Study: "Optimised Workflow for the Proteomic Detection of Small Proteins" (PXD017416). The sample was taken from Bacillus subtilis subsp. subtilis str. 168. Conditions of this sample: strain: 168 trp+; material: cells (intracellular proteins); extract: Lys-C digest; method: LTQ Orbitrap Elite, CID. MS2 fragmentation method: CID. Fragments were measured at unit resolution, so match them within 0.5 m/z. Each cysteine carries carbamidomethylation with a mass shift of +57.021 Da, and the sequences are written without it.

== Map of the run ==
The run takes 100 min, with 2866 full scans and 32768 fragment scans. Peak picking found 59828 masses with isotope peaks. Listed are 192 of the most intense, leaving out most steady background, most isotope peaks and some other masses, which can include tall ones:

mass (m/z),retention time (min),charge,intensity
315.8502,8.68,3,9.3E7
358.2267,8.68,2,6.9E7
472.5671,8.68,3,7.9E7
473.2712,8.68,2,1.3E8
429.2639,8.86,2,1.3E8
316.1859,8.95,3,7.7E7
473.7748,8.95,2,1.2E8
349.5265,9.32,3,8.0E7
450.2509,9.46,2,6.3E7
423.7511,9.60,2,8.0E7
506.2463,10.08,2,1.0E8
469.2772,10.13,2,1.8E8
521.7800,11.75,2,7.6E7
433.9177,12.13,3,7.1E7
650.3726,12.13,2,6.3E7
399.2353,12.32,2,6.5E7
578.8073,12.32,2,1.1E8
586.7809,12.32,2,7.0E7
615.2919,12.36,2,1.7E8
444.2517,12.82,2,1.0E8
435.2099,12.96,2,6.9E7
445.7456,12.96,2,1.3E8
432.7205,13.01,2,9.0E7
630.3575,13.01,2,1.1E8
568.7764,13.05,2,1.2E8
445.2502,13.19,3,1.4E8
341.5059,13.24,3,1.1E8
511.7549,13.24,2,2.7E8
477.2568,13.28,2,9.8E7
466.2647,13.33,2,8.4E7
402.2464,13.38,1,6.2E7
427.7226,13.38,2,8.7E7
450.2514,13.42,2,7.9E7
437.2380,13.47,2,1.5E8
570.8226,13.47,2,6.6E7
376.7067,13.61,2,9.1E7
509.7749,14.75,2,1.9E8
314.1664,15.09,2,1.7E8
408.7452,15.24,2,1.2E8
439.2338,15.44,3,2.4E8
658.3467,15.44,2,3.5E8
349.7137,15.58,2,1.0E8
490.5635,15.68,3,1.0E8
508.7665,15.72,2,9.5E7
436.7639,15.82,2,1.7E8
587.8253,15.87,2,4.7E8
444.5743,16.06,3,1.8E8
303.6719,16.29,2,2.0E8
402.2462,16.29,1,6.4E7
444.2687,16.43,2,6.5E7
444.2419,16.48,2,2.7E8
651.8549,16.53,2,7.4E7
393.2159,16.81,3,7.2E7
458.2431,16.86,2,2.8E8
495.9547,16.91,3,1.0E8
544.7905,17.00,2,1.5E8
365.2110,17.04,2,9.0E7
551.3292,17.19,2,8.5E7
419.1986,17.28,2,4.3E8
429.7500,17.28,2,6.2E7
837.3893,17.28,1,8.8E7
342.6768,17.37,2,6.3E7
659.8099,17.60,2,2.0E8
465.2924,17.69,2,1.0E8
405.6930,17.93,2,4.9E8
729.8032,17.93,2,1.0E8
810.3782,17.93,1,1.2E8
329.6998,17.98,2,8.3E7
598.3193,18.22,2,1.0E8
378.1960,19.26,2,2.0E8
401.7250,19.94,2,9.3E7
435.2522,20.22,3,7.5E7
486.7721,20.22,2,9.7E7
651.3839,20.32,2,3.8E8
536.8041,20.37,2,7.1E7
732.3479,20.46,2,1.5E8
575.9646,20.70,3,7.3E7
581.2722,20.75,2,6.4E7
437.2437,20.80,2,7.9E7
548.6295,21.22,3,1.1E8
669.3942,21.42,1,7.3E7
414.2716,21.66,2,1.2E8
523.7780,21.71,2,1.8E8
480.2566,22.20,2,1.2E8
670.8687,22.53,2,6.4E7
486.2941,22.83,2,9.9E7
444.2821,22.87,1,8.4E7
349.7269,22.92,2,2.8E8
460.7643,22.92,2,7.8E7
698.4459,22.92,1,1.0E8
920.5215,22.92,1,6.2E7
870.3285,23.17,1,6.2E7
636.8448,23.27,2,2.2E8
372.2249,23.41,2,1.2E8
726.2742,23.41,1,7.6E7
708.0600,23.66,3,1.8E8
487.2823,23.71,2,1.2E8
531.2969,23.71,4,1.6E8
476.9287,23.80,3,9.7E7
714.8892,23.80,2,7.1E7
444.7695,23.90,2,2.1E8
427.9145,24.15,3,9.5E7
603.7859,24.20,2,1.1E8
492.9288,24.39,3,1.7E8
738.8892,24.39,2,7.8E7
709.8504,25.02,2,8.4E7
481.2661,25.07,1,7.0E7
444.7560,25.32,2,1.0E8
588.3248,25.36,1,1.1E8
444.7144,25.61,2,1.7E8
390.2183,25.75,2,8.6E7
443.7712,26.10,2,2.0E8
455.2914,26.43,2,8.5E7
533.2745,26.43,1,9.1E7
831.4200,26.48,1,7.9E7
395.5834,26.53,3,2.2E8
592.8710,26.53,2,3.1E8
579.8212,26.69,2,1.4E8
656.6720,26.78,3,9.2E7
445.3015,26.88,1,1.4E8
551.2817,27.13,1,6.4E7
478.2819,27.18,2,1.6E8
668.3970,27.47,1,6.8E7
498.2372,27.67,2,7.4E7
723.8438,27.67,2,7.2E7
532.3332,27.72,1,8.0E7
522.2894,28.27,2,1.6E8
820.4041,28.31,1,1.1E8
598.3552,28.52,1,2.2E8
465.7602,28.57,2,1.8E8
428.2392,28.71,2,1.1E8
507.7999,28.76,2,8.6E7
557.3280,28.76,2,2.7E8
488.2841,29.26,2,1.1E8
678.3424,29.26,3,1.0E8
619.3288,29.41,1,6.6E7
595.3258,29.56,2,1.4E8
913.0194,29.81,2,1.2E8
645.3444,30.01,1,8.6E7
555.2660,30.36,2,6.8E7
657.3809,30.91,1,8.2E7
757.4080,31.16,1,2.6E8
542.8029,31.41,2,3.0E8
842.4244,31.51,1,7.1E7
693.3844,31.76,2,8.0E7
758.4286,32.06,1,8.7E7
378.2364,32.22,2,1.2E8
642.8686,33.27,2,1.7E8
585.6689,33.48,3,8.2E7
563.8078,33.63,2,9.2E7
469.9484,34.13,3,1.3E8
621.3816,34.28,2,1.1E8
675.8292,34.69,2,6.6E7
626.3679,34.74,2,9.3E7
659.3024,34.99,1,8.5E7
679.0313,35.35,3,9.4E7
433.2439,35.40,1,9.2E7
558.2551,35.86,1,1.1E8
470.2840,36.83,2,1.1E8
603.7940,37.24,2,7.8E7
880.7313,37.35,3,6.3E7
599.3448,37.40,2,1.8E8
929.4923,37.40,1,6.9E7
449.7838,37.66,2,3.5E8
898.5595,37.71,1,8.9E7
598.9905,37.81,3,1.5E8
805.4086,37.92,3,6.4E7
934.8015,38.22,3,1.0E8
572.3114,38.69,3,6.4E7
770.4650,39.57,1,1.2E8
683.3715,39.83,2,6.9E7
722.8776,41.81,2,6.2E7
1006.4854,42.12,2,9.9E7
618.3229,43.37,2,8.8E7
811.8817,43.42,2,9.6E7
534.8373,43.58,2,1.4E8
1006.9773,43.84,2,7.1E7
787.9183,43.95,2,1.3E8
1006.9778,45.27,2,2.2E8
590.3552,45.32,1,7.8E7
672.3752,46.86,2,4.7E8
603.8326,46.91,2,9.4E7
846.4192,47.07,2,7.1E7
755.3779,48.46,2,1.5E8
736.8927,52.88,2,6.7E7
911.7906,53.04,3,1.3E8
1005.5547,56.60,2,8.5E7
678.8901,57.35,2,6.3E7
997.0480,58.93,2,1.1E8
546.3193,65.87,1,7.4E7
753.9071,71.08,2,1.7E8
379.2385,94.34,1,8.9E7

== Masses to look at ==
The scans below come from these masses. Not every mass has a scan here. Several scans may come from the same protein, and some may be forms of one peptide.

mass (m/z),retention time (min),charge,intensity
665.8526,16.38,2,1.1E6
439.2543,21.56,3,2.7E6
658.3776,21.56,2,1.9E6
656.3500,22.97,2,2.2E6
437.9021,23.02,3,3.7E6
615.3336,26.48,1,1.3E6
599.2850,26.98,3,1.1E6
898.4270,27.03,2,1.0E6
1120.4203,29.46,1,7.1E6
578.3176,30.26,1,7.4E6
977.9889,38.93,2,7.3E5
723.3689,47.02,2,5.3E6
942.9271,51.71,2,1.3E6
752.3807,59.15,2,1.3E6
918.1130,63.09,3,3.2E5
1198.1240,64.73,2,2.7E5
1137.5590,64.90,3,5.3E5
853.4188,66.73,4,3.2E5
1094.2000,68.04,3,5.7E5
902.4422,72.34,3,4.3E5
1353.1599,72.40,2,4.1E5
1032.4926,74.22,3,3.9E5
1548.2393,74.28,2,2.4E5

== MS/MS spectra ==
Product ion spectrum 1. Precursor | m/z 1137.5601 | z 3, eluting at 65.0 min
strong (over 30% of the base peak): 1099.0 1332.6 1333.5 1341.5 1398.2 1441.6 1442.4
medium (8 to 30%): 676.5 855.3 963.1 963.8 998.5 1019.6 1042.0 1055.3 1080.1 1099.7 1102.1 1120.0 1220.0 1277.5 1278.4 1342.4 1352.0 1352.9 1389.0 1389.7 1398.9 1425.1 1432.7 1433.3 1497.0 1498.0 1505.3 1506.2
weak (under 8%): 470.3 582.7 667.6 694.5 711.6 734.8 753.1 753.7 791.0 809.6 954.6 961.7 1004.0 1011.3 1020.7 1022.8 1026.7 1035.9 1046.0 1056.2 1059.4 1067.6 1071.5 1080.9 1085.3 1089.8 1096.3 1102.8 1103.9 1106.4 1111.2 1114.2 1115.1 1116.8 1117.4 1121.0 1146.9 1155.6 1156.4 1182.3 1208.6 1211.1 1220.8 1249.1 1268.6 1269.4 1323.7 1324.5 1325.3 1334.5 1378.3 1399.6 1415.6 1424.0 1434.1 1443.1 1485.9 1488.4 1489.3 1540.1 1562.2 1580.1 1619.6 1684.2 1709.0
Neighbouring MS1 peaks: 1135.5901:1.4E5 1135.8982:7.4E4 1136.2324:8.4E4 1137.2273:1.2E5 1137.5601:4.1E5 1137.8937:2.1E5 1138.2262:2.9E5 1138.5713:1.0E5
Peptide candidates: {"ATDLQSIQDEISALTDEIDGISN(deam)RTEFN(deam)GKK": 0.80}
Protein: Flagellin (hag, P02968), if the peptide is right
Annotation:
ion	m/z
y15^2	855.3
y17^2 or b18-18^2	963.8
y28^3	1042.0
y20^2	1099.0
y21^2	1155.6
y22^2	1220.0
y23^2 or y11-18	1277.5
y24-18^2	1332.6
y24^2	1341.5
y25-17^2 or y25-18^2	1389.7
y25^2	1398.2
y26-18^2	1432.7
y26^2	1441.6
b14	1485.9
y27-18^2	1497.0
y27^2	1506.2

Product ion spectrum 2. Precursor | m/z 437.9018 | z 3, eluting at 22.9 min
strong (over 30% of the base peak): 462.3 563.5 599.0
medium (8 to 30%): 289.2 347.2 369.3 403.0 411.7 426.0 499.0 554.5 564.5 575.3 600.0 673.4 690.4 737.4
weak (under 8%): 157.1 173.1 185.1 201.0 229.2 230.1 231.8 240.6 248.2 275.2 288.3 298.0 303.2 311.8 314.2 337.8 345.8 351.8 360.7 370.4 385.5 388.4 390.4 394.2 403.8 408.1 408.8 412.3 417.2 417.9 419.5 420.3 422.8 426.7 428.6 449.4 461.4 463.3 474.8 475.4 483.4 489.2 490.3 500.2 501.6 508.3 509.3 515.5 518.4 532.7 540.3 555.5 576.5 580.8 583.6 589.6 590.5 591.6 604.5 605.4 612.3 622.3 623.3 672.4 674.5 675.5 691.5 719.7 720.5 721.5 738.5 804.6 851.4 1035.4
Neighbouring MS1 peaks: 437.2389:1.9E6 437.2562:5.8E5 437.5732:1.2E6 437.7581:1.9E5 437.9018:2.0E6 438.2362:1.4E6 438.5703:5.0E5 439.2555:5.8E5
Peptide candidates: {"ALHSVNDLDVTK": 0.99}
Protein: Flagellin (hag, P02968)
Annotation:
ion	m/z
a2	157.1
b2	185.1
y2	248.2
y5^2	288.3
b6^2	311.8
y3	347.2
b7^2	369.3
y7^2	403.0
b8^2	426.0
y4	462.3
y4 M+1	463.3
b9^2	483.4
b5-18	490.3
b5	508.3
b5 M+1	509.3
y5	575.3
y5 M+1	576.5
b6	622.3
y6-17	673.4
y6-17 M+1	674.5
y6	690.4
y6 M+1	691.5
b7	737.4
b7 M+1	738.5

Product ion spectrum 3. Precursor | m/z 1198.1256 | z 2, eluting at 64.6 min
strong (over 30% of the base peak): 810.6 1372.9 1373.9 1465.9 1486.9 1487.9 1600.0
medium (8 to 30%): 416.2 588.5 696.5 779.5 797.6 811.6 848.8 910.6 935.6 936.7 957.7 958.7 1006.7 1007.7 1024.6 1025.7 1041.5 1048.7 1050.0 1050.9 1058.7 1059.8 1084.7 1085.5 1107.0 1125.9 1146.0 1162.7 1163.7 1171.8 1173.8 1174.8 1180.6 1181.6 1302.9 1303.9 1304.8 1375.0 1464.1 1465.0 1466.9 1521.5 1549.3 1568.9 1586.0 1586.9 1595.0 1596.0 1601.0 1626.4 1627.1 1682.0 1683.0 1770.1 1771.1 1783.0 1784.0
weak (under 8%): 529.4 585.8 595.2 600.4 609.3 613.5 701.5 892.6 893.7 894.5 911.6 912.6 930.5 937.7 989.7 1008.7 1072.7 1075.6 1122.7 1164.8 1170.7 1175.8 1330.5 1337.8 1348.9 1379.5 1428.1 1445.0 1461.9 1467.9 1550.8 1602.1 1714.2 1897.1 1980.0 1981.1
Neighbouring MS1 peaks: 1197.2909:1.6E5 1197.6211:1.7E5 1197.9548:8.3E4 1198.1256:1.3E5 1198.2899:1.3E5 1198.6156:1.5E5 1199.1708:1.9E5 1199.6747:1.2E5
Peptide candidates: {"ELGAELTSEYQ(deam)DTFPLAIGVLK": 0.90}
Protein: Hypoxanthine-guanine phosphoribosyltransferase (hprT, P37472)
Annotation:
ion	m/z
y5	529.4
y6	600.4
b6	613.5
b7-18	696.5
y8	810.6
y8 M+1	811.6
b9-18	912.6
b9	930.5
y9	957.7
y9 M+1	958.7
y19^2	1048.7
y10	1058.7
y10 M+1	1059.8
b10-18	1075.6
y11	1173.8
y11 M+1	1174.8
y12	1302.9
y12 M+1	1303.9
b12	1337.8
y13	1465.9
y13 M+1	1466.9
b14-17	1568.9
y14	1595.0
y14 M+1	1596.0
y15	1682.0
y15 M+1	1683.0
y16	1783.0
y16 M+1	1784.0
b18	1980.0
b18 M+1	1981.1

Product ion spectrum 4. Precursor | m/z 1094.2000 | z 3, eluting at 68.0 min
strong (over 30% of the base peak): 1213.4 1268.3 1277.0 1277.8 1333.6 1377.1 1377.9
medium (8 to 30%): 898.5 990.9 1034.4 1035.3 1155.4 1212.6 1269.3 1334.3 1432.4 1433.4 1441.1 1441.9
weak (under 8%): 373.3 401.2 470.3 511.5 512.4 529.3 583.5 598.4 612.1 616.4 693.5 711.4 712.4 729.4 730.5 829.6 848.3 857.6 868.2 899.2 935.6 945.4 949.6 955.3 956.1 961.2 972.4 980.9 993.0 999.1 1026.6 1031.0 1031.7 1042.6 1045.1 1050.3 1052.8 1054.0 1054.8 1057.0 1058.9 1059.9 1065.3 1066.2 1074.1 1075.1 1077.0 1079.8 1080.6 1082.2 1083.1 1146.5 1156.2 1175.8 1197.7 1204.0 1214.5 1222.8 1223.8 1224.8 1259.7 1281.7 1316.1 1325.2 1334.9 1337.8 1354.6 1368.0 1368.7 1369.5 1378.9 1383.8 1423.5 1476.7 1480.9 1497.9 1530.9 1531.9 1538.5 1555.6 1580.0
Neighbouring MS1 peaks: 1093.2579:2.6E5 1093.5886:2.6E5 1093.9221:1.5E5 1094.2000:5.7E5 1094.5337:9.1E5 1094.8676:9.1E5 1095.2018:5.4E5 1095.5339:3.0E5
Peptide candidates: {"ATDLQSIQDEISALTDEIDGISNRTEFNGK": 0.99}
Protein: Flagellin (hag, P02968)
Annotation:
ion	m/z
b4	401.2
b5	529.3
b6	616.4
b7-18	711.4
b7	729.4
b7 M+1	730.5
b8	857.6
y16^2	898.5
y18^2	990.9
y19^2 or y9-18	1034.4
y21^2	1155.4
y22^2	1212.6
y11	1222.8
y23^2	1277.0
y24^2	1333.6
y12	1337.8
y25^2	1377.1
y26^2	1441.1

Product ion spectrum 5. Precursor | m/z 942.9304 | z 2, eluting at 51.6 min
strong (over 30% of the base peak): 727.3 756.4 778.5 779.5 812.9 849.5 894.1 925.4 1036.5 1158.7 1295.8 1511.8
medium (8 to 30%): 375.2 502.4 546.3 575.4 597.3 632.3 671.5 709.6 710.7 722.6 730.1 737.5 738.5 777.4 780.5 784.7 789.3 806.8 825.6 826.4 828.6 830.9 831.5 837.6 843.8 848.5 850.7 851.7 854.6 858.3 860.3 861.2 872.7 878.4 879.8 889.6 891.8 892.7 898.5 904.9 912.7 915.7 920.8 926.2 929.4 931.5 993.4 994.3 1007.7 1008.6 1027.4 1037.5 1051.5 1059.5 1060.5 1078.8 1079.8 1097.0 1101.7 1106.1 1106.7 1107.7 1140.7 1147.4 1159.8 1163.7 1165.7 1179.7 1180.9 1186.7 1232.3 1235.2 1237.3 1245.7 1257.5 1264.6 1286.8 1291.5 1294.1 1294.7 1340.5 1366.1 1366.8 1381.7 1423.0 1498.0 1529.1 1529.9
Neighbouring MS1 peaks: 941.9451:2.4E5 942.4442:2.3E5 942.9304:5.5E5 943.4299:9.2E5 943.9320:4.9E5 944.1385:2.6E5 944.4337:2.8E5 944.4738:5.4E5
Peptide candidates: {"FADN(deam)AADTADIGFDAQ(deam)LK": 0.80}
Protein: Flagellin (hag, P02968), if the peptide is right
Annotation:
ion	m/z
b5-18	502.4
y5	575.4
y6	722.6
b8-18	789.3
b9	878.4
y8	892.7
y9	1007.7
y9 M+1	1008.6
y10	1078.8
b11	1106.7
b12	1163.7
y11	1179.7
y12	1294.7

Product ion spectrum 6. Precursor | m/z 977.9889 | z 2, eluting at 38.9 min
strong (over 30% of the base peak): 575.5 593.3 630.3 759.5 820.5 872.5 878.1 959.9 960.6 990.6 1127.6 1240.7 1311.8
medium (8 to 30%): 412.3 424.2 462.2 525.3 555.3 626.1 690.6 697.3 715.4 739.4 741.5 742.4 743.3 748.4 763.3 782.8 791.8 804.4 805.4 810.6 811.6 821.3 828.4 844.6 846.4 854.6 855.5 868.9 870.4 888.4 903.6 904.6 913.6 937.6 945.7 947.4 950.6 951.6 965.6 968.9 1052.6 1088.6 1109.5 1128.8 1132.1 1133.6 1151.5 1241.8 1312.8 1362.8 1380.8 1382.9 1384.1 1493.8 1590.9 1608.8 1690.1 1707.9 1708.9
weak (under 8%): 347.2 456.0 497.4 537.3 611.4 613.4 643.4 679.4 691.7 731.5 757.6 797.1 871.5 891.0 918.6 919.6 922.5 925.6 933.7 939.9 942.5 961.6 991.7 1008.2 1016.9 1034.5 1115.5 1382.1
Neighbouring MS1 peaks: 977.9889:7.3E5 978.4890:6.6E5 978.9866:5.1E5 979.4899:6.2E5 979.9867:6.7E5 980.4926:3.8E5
Relative to scan 2, the neutral mass is about 643.28 Da heavier. Recurring here: that scan's y3, y4 and y5. Moved by the same mass: scan 2's b2 to 828.4 (b9 here), b5 to 1151.5 (b12 here), b7 to 1380.8 (b14 here).
Peptide candidates: {"EADGSIAALHSVNDLDVTK": 0.99}
Protein: Flagellin (hag, P02968)
Annotation:
ion	m/z
y3	347.2
y4	462.2
b6-18	555.3
y5	575.5
b8-18	697.3
b8	715.4
y7	804.4
y7 M+1	805.4
y16^2	820.5
b9	828.4
b17^2	854.6
y17^2	878.1
y8	903.6
y18^2	913.6
b10	965.6
y9	990.6
y9 M+1	991.7
b11-18	1034.5
b11	1052.6
y10	1127.6
y10 M+1	1128.8
b12-18	1133.6
b12	1151.5
y11	1240.7
y11 M+1	1241.8
y12	1311.8
y12 M+1	1312.8
b14-18	1362.8
b14	1380.8
y13	1382.9
y13 M+1	1384.1
b15	1493.8
b16	1608.8
b17	1707.9
b17 M+1	1708.9

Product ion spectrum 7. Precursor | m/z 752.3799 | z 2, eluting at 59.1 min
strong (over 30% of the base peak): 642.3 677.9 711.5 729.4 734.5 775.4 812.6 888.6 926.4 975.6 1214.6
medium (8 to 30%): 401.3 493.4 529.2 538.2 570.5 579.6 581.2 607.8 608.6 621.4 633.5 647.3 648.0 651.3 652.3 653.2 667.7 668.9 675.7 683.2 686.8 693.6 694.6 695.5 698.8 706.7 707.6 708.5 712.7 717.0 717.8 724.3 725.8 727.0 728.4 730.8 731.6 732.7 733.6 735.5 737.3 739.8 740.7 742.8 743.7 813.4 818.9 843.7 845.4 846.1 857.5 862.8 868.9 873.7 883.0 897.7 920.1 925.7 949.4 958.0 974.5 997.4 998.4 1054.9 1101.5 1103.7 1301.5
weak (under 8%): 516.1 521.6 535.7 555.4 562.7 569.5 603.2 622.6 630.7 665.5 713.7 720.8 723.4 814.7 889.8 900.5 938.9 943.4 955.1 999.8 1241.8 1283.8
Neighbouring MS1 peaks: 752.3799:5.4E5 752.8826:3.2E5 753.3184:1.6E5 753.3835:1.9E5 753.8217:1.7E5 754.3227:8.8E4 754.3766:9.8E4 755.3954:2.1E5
Compared with scan 4, this peptide measures about 1776.83 Da lighter. Shared peaks include scan 4's b4, b5, b7 and b8.
Peptide candidates: {"ATDLQSIQDEISAL": 0.99}
Protein: Flagellin (hag, P02968)
Annotation:
ion	m/z
b4	401.3
b5	529.2
y6	647.3
b7-18	711.5
b7-18 M+1	712.7
b7	729.4
y7	775.4
b8	857.5
y8	888.6
y9	975.6
b10	1101.5
y10	1103.7
b11	1214.6
b12-18	1283.8

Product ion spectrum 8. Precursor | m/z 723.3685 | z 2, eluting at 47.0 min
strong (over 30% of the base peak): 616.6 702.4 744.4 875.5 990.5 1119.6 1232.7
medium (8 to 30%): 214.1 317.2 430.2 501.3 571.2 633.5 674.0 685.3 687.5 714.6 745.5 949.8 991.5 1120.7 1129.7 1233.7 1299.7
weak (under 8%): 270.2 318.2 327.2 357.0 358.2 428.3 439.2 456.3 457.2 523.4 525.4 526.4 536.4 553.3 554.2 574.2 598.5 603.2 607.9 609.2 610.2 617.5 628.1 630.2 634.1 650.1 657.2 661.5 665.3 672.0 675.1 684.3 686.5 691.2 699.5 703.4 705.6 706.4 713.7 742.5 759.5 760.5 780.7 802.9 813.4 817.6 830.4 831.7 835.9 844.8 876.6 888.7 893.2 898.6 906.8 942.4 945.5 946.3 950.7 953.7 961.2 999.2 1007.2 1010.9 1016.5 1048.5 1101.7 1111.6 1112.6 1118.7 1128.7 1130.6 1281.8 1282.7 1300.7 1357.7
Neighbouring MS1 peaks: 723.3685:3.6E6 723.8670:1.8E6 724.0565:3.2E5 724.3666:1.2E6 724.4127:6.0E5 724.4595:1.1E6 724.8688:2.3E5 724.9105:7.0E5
Peptide candidates: {"VNIEDMGADALGIK": 0.99}
Protein: Flagellin (hag, P02968)
Annotation:
ion	m/z
b2	214.1
y3	317.2
b3	327.2
a4	428.3
y4	430.2
b4-17	439.2
b4	456.3
y5	501.3
b5-18	553.3
b5	571.2
y6-18	598.5
y6	616.6
y6 M+1	617.5
y13^2	674.0
b6-18	684.3
b6-17	685.3
b6-17 M+1	686.5
y7	687.5
b6	702.4
b6 M+1	703.4
prec-18^2	714.6
y8	744.4
y8 M+1	745.5
b7	759.5
b8-17	813.4
b8	830.4
y9	875.5
y9 M+1	876.6
b9	945.5
b9 M+1	946.3
y10	990.5
y10 M+1	991.5
b10	1016.5
b11-18	1111.6
b11-17	1112.6
y11	1119.6
y11 M+1	1120.7
b11	1129.7
b11 M+1	1130.6
y12	1232.7
y12 M+1	1233.7
b13-18	1281.8
b13	1299.7
b13 M+1	1300.7

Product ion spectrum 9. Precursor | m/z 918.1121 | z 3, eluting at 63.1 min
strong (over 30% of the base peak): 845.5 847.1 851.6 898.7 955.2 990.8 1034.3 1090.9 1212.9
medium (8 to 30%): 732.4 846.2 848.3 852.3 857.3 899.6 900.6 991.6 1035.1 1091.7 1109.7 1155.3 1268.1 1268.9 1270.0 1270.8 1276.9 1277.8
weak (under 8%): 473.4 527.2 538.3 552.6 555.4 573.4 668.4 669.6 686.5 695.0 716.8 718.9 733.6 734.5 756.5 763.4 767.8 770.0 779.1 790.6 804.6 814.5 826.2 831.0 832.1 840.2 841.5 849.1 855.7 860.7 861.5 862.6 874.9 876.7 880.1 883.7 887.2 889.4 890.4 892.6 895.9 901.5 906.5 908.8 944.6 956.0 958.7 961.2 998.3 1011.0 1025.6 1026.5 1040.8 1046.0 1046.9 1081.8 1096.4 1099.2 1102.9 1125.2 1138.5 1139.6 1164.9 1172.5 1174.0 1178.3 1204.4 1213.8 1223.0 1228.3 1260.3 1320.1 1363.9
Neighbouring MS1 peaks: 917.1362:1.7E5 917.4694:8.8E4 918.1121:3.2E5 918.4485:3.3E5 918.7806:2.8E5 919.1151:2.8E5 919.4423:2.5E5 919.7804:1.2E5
Against scan 4, the neutral mass is about 528.26 Da lighter. The peaks in common include scan 4's y16^2, y18^2, y21^2, y22^2 and y23^2.
Peptide candidates: {"SIQDEISALTDEIDGISNRTEFNGK": 0.99}
Protein: Flagellin (hag, P02968)
Annotation:
ion	m/z
b5	573.4
b6	686.5
y16^2	898.7
y17^2	955.2
y18^2	990.8
y19^2	1034.3
y20^2	1090.9
y21^2	1155.3
y22^2	1212.9
y23^2	1276.9

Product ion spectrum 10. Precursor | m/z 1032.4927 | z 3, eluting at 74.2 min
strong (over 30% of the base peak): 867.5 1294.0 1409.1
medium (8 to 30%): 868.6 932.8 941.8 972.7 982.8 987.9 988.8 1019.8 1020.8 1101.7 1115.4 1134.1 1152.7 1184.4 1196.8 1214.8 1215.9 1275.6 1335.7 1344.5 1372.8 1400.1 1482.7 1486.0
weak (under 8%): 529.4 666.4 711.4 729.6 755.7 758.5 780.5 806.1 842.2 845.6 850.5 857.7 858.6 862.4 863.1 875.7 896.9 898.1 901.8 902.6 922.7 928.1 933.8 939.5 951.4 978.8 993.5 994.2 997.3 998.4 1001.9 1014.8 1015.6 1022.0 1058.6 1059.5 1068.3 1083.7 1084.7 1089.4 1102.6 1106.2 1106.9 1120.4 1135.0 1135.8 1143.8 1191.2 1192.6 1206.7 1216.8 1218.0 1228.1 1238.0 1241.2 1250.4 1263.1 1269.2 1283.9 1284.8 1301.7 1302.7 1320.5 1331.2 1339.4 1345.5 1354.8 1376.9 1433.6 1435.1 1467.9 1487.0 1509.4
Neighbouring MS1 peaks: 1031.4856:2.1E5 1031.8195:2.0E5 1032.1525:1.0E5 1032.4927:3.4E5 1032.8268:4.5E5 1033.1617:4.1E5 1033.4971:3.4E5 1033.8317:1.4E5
Relative to scan 4, this peptide measures about 185.12 Da lighter. Shared peaks include scan 4's b5, b7 and b8. Shifted by that mass, divided by the ion's charge: scan 4's y12 to 1152.7 (y10 here), y16^2 to 806.1 (y14^2 here), y18^2 to 898.1 (y16^2 here), y23^2 to 1184.4 (y21^2 here).
Peptide candidates: {"ATDLQSIQDEISALTDEIDGISNRTEFN": 0.99}
Protein: Flagellin (hag, P02968)
Annotation:
ion	m/z
b5	529.4
y5	666.4
b7	729.6
y6	780.5
y14^2	806.1
b8	857.7
b8 M+1	858.6
y7	867.5
y7 M+1	868.6
y16^2	898.1
y17-18^2	932.8
y17^2	941.8
b9	972.7
b10-18	1083.7
b10	1101.7
b10 M+1	1102.6
b21^2	1115.4
y10	1152.7
y21^2	1184.4
b11-18	1196.8
b11	1214.8
b24^2	1294.0
b25^2	1344.5
b13-18	1354.8
b13	1372.8
b26-18^2	1400.1
b26^2	1409.1
b14-18	1467.9
b27^2	1482.7
b14	1486.0
b14 M+1	1487.0

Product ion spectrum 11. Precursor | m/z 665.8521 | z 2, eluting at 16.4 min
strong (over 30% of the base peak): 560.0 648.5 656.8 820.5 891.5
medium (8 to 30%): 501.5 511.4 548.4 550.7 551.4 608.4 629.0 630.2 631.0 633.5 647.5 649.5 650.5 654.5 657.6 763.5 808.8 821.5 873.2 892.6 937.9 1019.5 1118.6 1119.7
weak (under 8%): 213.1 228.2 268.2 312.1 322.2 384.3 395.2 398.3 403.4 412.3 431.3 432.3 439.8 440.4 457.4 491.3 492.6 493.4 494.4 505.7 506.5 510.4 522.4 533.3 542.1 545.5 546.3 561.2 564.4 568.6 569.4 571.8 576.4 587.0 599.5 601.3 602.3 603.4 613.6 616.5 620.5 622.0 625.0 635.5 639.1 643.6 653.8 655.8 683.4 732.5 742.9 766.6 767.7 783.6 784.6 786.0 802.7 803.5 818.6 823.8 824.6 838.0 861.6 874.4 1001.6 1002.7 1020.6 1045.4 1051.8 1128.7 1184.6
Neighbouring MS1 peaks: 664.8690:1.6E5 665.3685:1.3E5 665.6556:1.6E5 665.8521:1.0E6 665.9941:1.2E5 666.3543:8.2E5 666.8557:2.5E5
Peptide candidates: {"LVVQAGNTGTQDK": 0.99}
Protein: Flagellin (hag, P02968)
Annotation:
ion	m/z
b4	440.4
y4	491.3
b5-18	493.4
b5-17	494.4
y10-18^2	501.5
b5	511.4
y5	548.4
b6-17	551.4
y11^2	560.0
b6	568.6
a7	654.5
prec-18^2	656.8
y7	763.5
b8	783.6
y8	820.5
y8 M+1	821.5
y9	891.5
y9 M+1	892.6
y10-18	1001.6
y10	1019.5
y10 M+1	1020.6
y11	1118.6
y11 M+1	1119.7
b12	1184.6

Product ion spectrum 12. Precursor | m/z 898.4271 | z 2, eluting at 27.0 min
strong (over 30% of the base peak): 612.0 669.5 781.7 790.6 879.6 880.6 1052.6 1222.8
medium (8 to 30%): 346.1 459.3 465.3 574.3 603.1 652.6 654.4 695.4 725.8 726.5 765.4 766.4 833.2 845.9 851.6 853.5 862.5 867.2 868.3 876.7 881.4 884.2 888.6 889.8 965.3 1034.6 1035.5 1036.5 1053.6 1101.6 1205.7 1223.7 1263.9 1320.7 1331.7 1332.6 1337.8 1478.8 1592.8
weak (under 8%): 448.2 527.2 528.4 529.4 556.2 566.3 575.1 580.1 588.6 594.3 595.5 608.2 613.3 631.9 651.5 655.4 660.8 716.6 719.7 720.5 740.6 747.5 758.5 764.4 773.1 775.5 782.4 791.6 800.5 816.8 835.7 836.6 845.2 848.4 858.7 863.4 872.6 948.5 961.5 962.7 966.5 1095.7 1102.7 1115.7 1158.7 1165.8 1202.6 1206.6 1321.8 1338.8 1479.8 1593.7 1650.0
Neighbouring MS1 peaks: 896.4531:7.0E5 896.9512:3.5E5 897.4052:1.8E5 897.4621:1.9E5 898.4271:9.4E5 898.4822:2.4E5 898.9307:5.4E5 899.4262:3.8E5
Peptide candidates: {"TDEIDGISNRTEFNGK": 0.99}
Protein: Flagellin (hag, P02968)
Annotation:
ion	m/z
b3	346.1
b4	459.3
y4	465.3
b5-18	556.2
b5	574.3
b5 M+1	575.1
y5	594.3
y11^2	612.0
b6-18	613.3
y12^2	669.5
y6	695.4
y13^2	725.8
y14-18^2	781.7
y14^2	790.6
y7	851.6
prec-18^2	889.8
y8-17	948.5
y9-18	1034.6
y9-17	1035.5
y9-17 M+1	1036.5
y9	1052.6
y9 M+1	1053.6
b10	1101.6
b10 M+1	1102.7
y10	1165.8
b11	1202.6
y11-17	1205.7
y11-17 M+1	1206.6
y11	1222.8
y11 M+1	1223.7
y12-17	1320.7
y12-17 M+1	1321.8
b12	1331.7
b12 M+1	1332.6
y12	1337.8
y12 M+1	1338.8
b13	1478.8
b13 M+1	1479.8
b14	1592.8
b14 M+1	1593.7

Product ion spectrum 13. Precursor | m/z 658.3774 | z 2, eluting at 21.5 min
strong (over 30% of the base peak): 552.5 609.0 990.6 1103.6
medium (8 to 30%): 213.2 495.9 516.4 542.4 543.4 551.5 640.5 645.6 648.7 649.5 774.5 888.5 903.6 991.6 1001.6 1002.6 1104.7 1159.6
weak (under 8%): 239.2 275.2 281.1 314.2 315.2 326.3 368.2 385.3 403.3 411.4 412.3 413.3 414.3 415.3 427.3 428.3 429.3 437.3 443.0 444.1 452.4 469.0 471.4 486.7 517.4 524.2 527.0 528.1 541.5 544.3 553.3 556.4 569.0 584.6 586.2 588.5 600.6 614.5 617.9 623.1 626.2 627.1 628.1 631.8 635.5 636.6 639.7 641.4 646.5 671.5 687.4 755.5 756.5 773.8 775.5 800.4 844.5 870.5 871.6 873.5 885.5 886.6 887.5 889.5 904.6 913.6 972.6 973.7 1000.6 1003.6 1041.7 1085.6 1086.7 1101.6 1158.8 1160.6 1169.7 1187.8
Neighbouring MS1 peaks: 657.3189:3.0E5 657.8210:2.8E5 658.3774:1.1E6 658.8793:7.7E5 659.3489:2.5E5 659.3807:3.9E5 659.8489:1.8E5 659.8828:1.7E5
Peptide candidates: {"VLISEEEIQKK": 0.99}
Protein: Hypoxanthine-guanine phosphoribosyltransferase (hprT, P37472)
Annotation:
ion	m/z
b2	213.2
y2	275.2
b3	326.3
y3	403.3
b4	413.3
y8^2	495.9
y4	516.4
y4 M+1	517.4
b5	542.4
b5 M+1	543.4
y9^2	552.5
y10^2	609.0
y5	645.6
y5 M+1	646.5
prec-18^2	649.5
b6	671.5
y6	774.5
y6 M+1	775.5
b7	800.4
y7	903.6
y7 M+1	904.6
b8	913.6
y8-18	972.6
y8-18 M+1	973.7
y8	990.6
y8 M+1	991.6
b9	1041.7
y9	1103.6
y9 M+1	1104.7
b10	1169.7

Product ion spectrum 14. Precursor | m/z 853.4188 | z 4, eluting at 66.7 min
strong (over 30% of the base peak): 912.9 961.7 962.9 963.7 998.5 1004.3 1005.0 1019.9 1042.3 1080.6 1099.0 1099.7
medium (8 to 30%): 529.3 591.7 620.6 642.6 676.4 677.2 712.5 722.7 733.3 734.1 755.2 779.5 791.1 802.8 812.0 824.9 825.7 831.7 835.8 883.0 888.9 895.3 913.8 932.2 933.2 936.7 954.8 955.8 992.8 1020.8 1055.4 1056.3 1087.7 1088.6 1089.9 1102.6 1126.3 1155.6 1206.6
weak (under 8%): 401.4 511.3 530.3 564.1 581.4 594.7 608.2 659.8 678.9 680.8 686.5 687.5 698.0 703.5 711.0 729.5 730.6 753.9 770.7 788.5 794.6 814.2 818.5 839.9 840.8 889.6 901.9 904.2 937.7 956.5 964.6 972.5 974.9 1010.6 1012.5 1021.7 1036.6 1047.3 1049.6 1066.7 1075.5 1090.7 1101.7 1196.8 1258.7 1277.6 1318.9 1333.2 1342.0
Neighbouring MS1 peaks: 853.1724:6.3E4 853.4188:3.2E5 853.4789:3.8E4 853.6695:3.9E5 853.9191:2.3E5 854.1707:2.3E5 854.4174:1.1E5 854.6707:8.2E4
Against scan 4, this peptide measures about 130.07 Da heavier. Shared peaks include scan 4's b5 and b7. Moved by the same mass, divided by the ion's charge: scan 4's y16^2 to 963.7 (y17^2 here), y18^2 to 1055.4 (y19^2 here).
Peptide candidates: {"ATDLQSIQDEISALTDEIDGISN(deam)RTEFN(deam)GKK": 0.65, "ATDLQSIQDEISALTDEIDGISNR(cit)TEFN(deam)GKK": 0.15}
Localization is not certain.
Protein: Flagellin (hag, P02968), if the peptide is right
Annotation (top candidate):
ion	m/z
b5-18	511.3
b5	529.3
b7	729.5
y20^3	733.3
y14^2	791.1
y16^2	912.9
y26^3	961.7
y17^2	963.7
y27^3	1004.3
y18^2	1019.9
y28^3	1042.3
y19^2	1055.4
y29^3	1080.6
y20^2	1099.0
b10	1101.7
y21^2	1155.6

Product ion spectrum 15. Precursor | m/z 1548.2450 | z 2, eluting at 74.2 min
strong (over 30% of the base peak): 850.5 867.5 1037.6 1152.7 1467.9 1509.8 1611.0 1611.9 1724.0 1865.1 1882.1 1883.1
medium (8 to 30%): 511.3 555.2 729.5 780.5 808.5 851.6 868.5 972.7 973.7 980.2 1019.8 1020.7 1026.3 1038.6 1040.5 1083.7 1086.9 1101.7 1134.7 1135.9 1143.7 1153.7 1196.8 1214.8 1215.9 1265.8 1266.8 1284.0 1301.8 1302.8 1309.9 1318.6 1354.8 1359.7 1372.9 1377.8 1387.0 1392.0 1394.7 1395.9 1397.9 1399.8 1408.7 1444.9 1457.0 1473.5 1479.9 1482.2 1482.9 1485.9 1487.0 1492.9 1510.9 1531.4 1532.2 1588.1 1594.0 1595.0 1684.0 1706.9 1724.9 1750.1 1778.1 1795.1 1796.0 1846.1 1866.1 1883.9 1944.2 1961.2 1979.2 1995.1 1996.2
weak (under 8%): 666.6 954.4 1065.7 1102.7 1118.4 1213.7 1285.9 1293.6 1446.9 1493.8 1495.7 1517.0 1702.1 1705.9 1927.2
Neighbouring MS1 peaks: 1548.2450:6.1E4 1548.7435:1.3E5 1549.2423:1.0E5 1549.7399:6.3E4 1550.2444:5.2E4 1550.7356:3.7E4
The same neutral mass as scan 10, in a different charge state and at about the same time. The peaks in common include scan 10's b10, b11, b13, b14, y5, y6, y7 and y10.
Peptide candidates: {"ATDLQSIQDEISALTDEIDGISNRTEFN": 0.99}
Protein: Flagellin (hag, P02968)
Annotation:
ion	m/z
b5-18	511.3
y5	666.6
b7	729.5
y6	780.5
y7-17	850.5
y7-17 M+1	851.6
y7	867.5
y7 M+1	868.5
b9-18	954.4
b9	972.7
b9 M+1	973.7
y9-17	1020.7
y9	1037.6
y9 M+1	1038.6
b10-18	1083.7
b10	1101.7
b10 M+1	1102.7
y10-18	1134.7
y10	1152.7
y10 M+1	1153.7
b11-18	1196.8
b11	1214.8
b11 M+1	1215.9
y11	1265.8
y11 M+1	1266.8
b12	1301.8
b13-18	1354.8
b13	1372.9
y12-17	1377.8
y12	1394.7
y12 M+1	1395.9
b14-18	1467.9
b14	1485.9
b14 M+1	1487.0
y13-17	1492.9
y13-17 M+1	1493.8
y13	1509.8
y13 M+1	1510.9
y14-17	1594.0
y14-17 M+1	1595.0
y14	1611.0
y14 M+1	1611.9
b16-18	1684.0
b16	1702.1
y15-18	1705.9
y15-17	1706.9
y15	1724.0
y15 M+1	1724.9
y16-17	1778.1
y16	1795.1
y16 M+1	1796.0
y17-17	1865.1
y17-17 M+1	1866.1
y17	1882.1
y17 M+1	1883.1
b18-17	1927.2
b18	1944.2
y18	1995.1
y18 M+1	1996.2

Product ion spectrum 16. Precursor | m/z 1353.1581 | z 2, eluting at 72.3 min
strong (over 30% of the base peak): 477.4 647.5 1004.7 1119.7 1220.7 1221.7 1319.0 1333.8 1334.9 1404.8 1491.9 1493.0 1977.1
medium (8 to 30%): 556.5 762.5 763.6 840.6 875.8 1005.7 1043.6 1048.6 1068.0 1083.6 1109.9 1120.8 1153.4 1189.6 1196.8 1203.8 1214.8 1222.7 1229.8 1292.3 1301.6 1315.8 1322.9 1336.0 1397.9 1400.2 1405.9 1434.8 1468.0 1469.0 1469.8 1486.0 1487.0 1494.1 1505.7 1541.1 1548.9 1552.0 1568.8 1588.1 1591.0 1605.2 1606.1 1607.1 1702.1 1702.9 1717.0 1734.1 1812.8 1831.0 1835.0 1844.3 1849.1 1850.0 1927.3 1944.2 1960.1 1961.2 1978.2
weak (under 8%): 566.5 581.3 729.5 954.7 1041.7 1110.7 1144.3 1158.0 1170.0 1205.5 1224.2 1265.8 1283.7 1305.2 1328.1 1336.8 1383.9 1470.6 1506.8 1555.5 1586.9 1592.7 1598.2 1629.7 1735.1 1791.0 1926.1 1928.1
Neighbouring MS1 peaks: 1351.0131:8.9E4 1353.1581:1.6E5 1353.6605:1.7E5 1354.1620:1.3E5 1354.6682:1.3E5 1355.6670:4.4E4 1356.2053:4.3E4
Compared with scan 10, the neutral mass is about 390.15 Da lighter. The peaks in common include scan 10's b7, b11 and b14. Shifted by that mass: scan 10's y7 to 477.4 (y4 here), y10 to 762.5 (y7 here).
Peptide candidates: {"ATDLQSIQDEISALTDEIDGISNRT": 0.99}
Protein: Flagellin (hag, P02968)
Annotation:
ion	m/z
y4	477.4
y6	647.5
b7	729.5
y7	762.5
y7 M+1	763.6
b8-17	840.6
b9-18	954.7
y9	1004.7
y9 M+1	1005.7
b10-18	1083.6
y10	1119.7
y10 M+1	1120.8
y21-18^2	1144.3
y21^2	1153.4
b11-18	1196.8
y11-17	1203.8
b11	1214.8
y11	1220.7
y11 M+1	1221.7
b12-18	1283.7
y12-18	1315.8
y12	1333.8
y12 M+1	1334.9
y13	1404.8
y13 M+1	1405.9
b14	1486.0
b14 M+1	1487.0
y14	1491.9
y14 M+1	1493.0
b16	1702.1
b16 M+1	1702.9
y16-17	1717.0
y16	1734.1
y16 M+1	1735.1
b17	1831.0
y17	1849.1
y17 M+1	1850.0
b18-18	1926.1
b18	1944.2
y18-17	1960.1
y18-17 M+1	1961.2
y18	1977.1
y18 M+1	1978.2

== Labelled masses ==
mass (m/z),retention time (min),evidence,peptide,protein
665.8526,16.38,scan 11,LVVQAGNTGTQDK,hag
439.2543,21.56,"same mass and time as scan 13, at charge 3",VLISEEEIQKK,hprT
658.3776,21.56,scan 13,VLISEEEIQKK,hprT
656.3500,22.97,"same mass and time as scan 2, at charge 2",ALHSVNDLDVTK,hag
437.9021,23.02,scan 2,ALHSVNDLDVTK,hag
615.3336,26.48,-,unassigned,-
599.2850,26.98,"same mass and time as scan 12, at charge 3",TDEIDGISNRTEFNGK,hag
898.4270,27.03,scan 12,TDEIDGISNRTEFNGK,hag
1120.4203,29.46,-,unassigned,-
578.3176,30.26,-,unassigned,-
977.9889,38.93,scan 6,EADGSIAALHSVNDLDVTK,hag
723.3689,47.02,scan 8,VNIEDMGADALGIK,hag
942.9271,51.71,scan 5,FADN(deam)AADTADIGFDAQ(deam)LK (uncertain),"hag, if the peptide is right"
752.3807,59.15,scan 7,ATDLQSIQDEISAL,hag
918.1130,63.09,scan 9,SIQDEISALTDEIDGISNRTEFNGK,hag
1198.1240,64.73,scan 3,ELGAELTSEYQ(deam)DTFPLAIGVLK,hprT
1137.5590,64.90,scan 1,ATDLQSIQDEISALTDEIDGISN(deam)RTEFN(deam)GKK (uncertain),"hag, if the peptide is right"
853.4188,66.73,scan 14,ATDLQSIQDEISALTDEIDGISN(deam)RTEFN(deam)GKK (uncertain),"hag, if the peptide is right"
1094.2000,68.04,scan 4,ATDLQSIQDEISALTDEIDGISNRTEFNGK,hag
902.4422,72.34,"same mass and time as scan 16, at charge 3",ATDLQSIQDEISALTDEIDGISNRT,hag
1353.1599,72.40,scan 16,ATDLQSIQDEISALTDEIDGISNRT,hag
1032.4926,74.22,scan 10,ATDLQSIQDEISALTDEIDGISNRTEFN,hag
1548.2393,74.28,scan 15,ATDLQSIQDEISALTDEIDGISNRTEFN,hag

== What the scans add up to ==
- Scans 2, 4, 6, 7, 8, 9, 10, 11, 12, 15 and 16: 10 peptides of Flagellin (hag, P02968). These scans cover residues 93-135 and 169-201 of its 304 residues. Scans 1, 5 and 14 may belong here too.
- Scans 3 and 13: 2 peptides of Hypoxanthine-guanine phosphoribosyltransferase (hprT, P37472). These scans cover residues 9-19 and 22-43 of its 180 residues.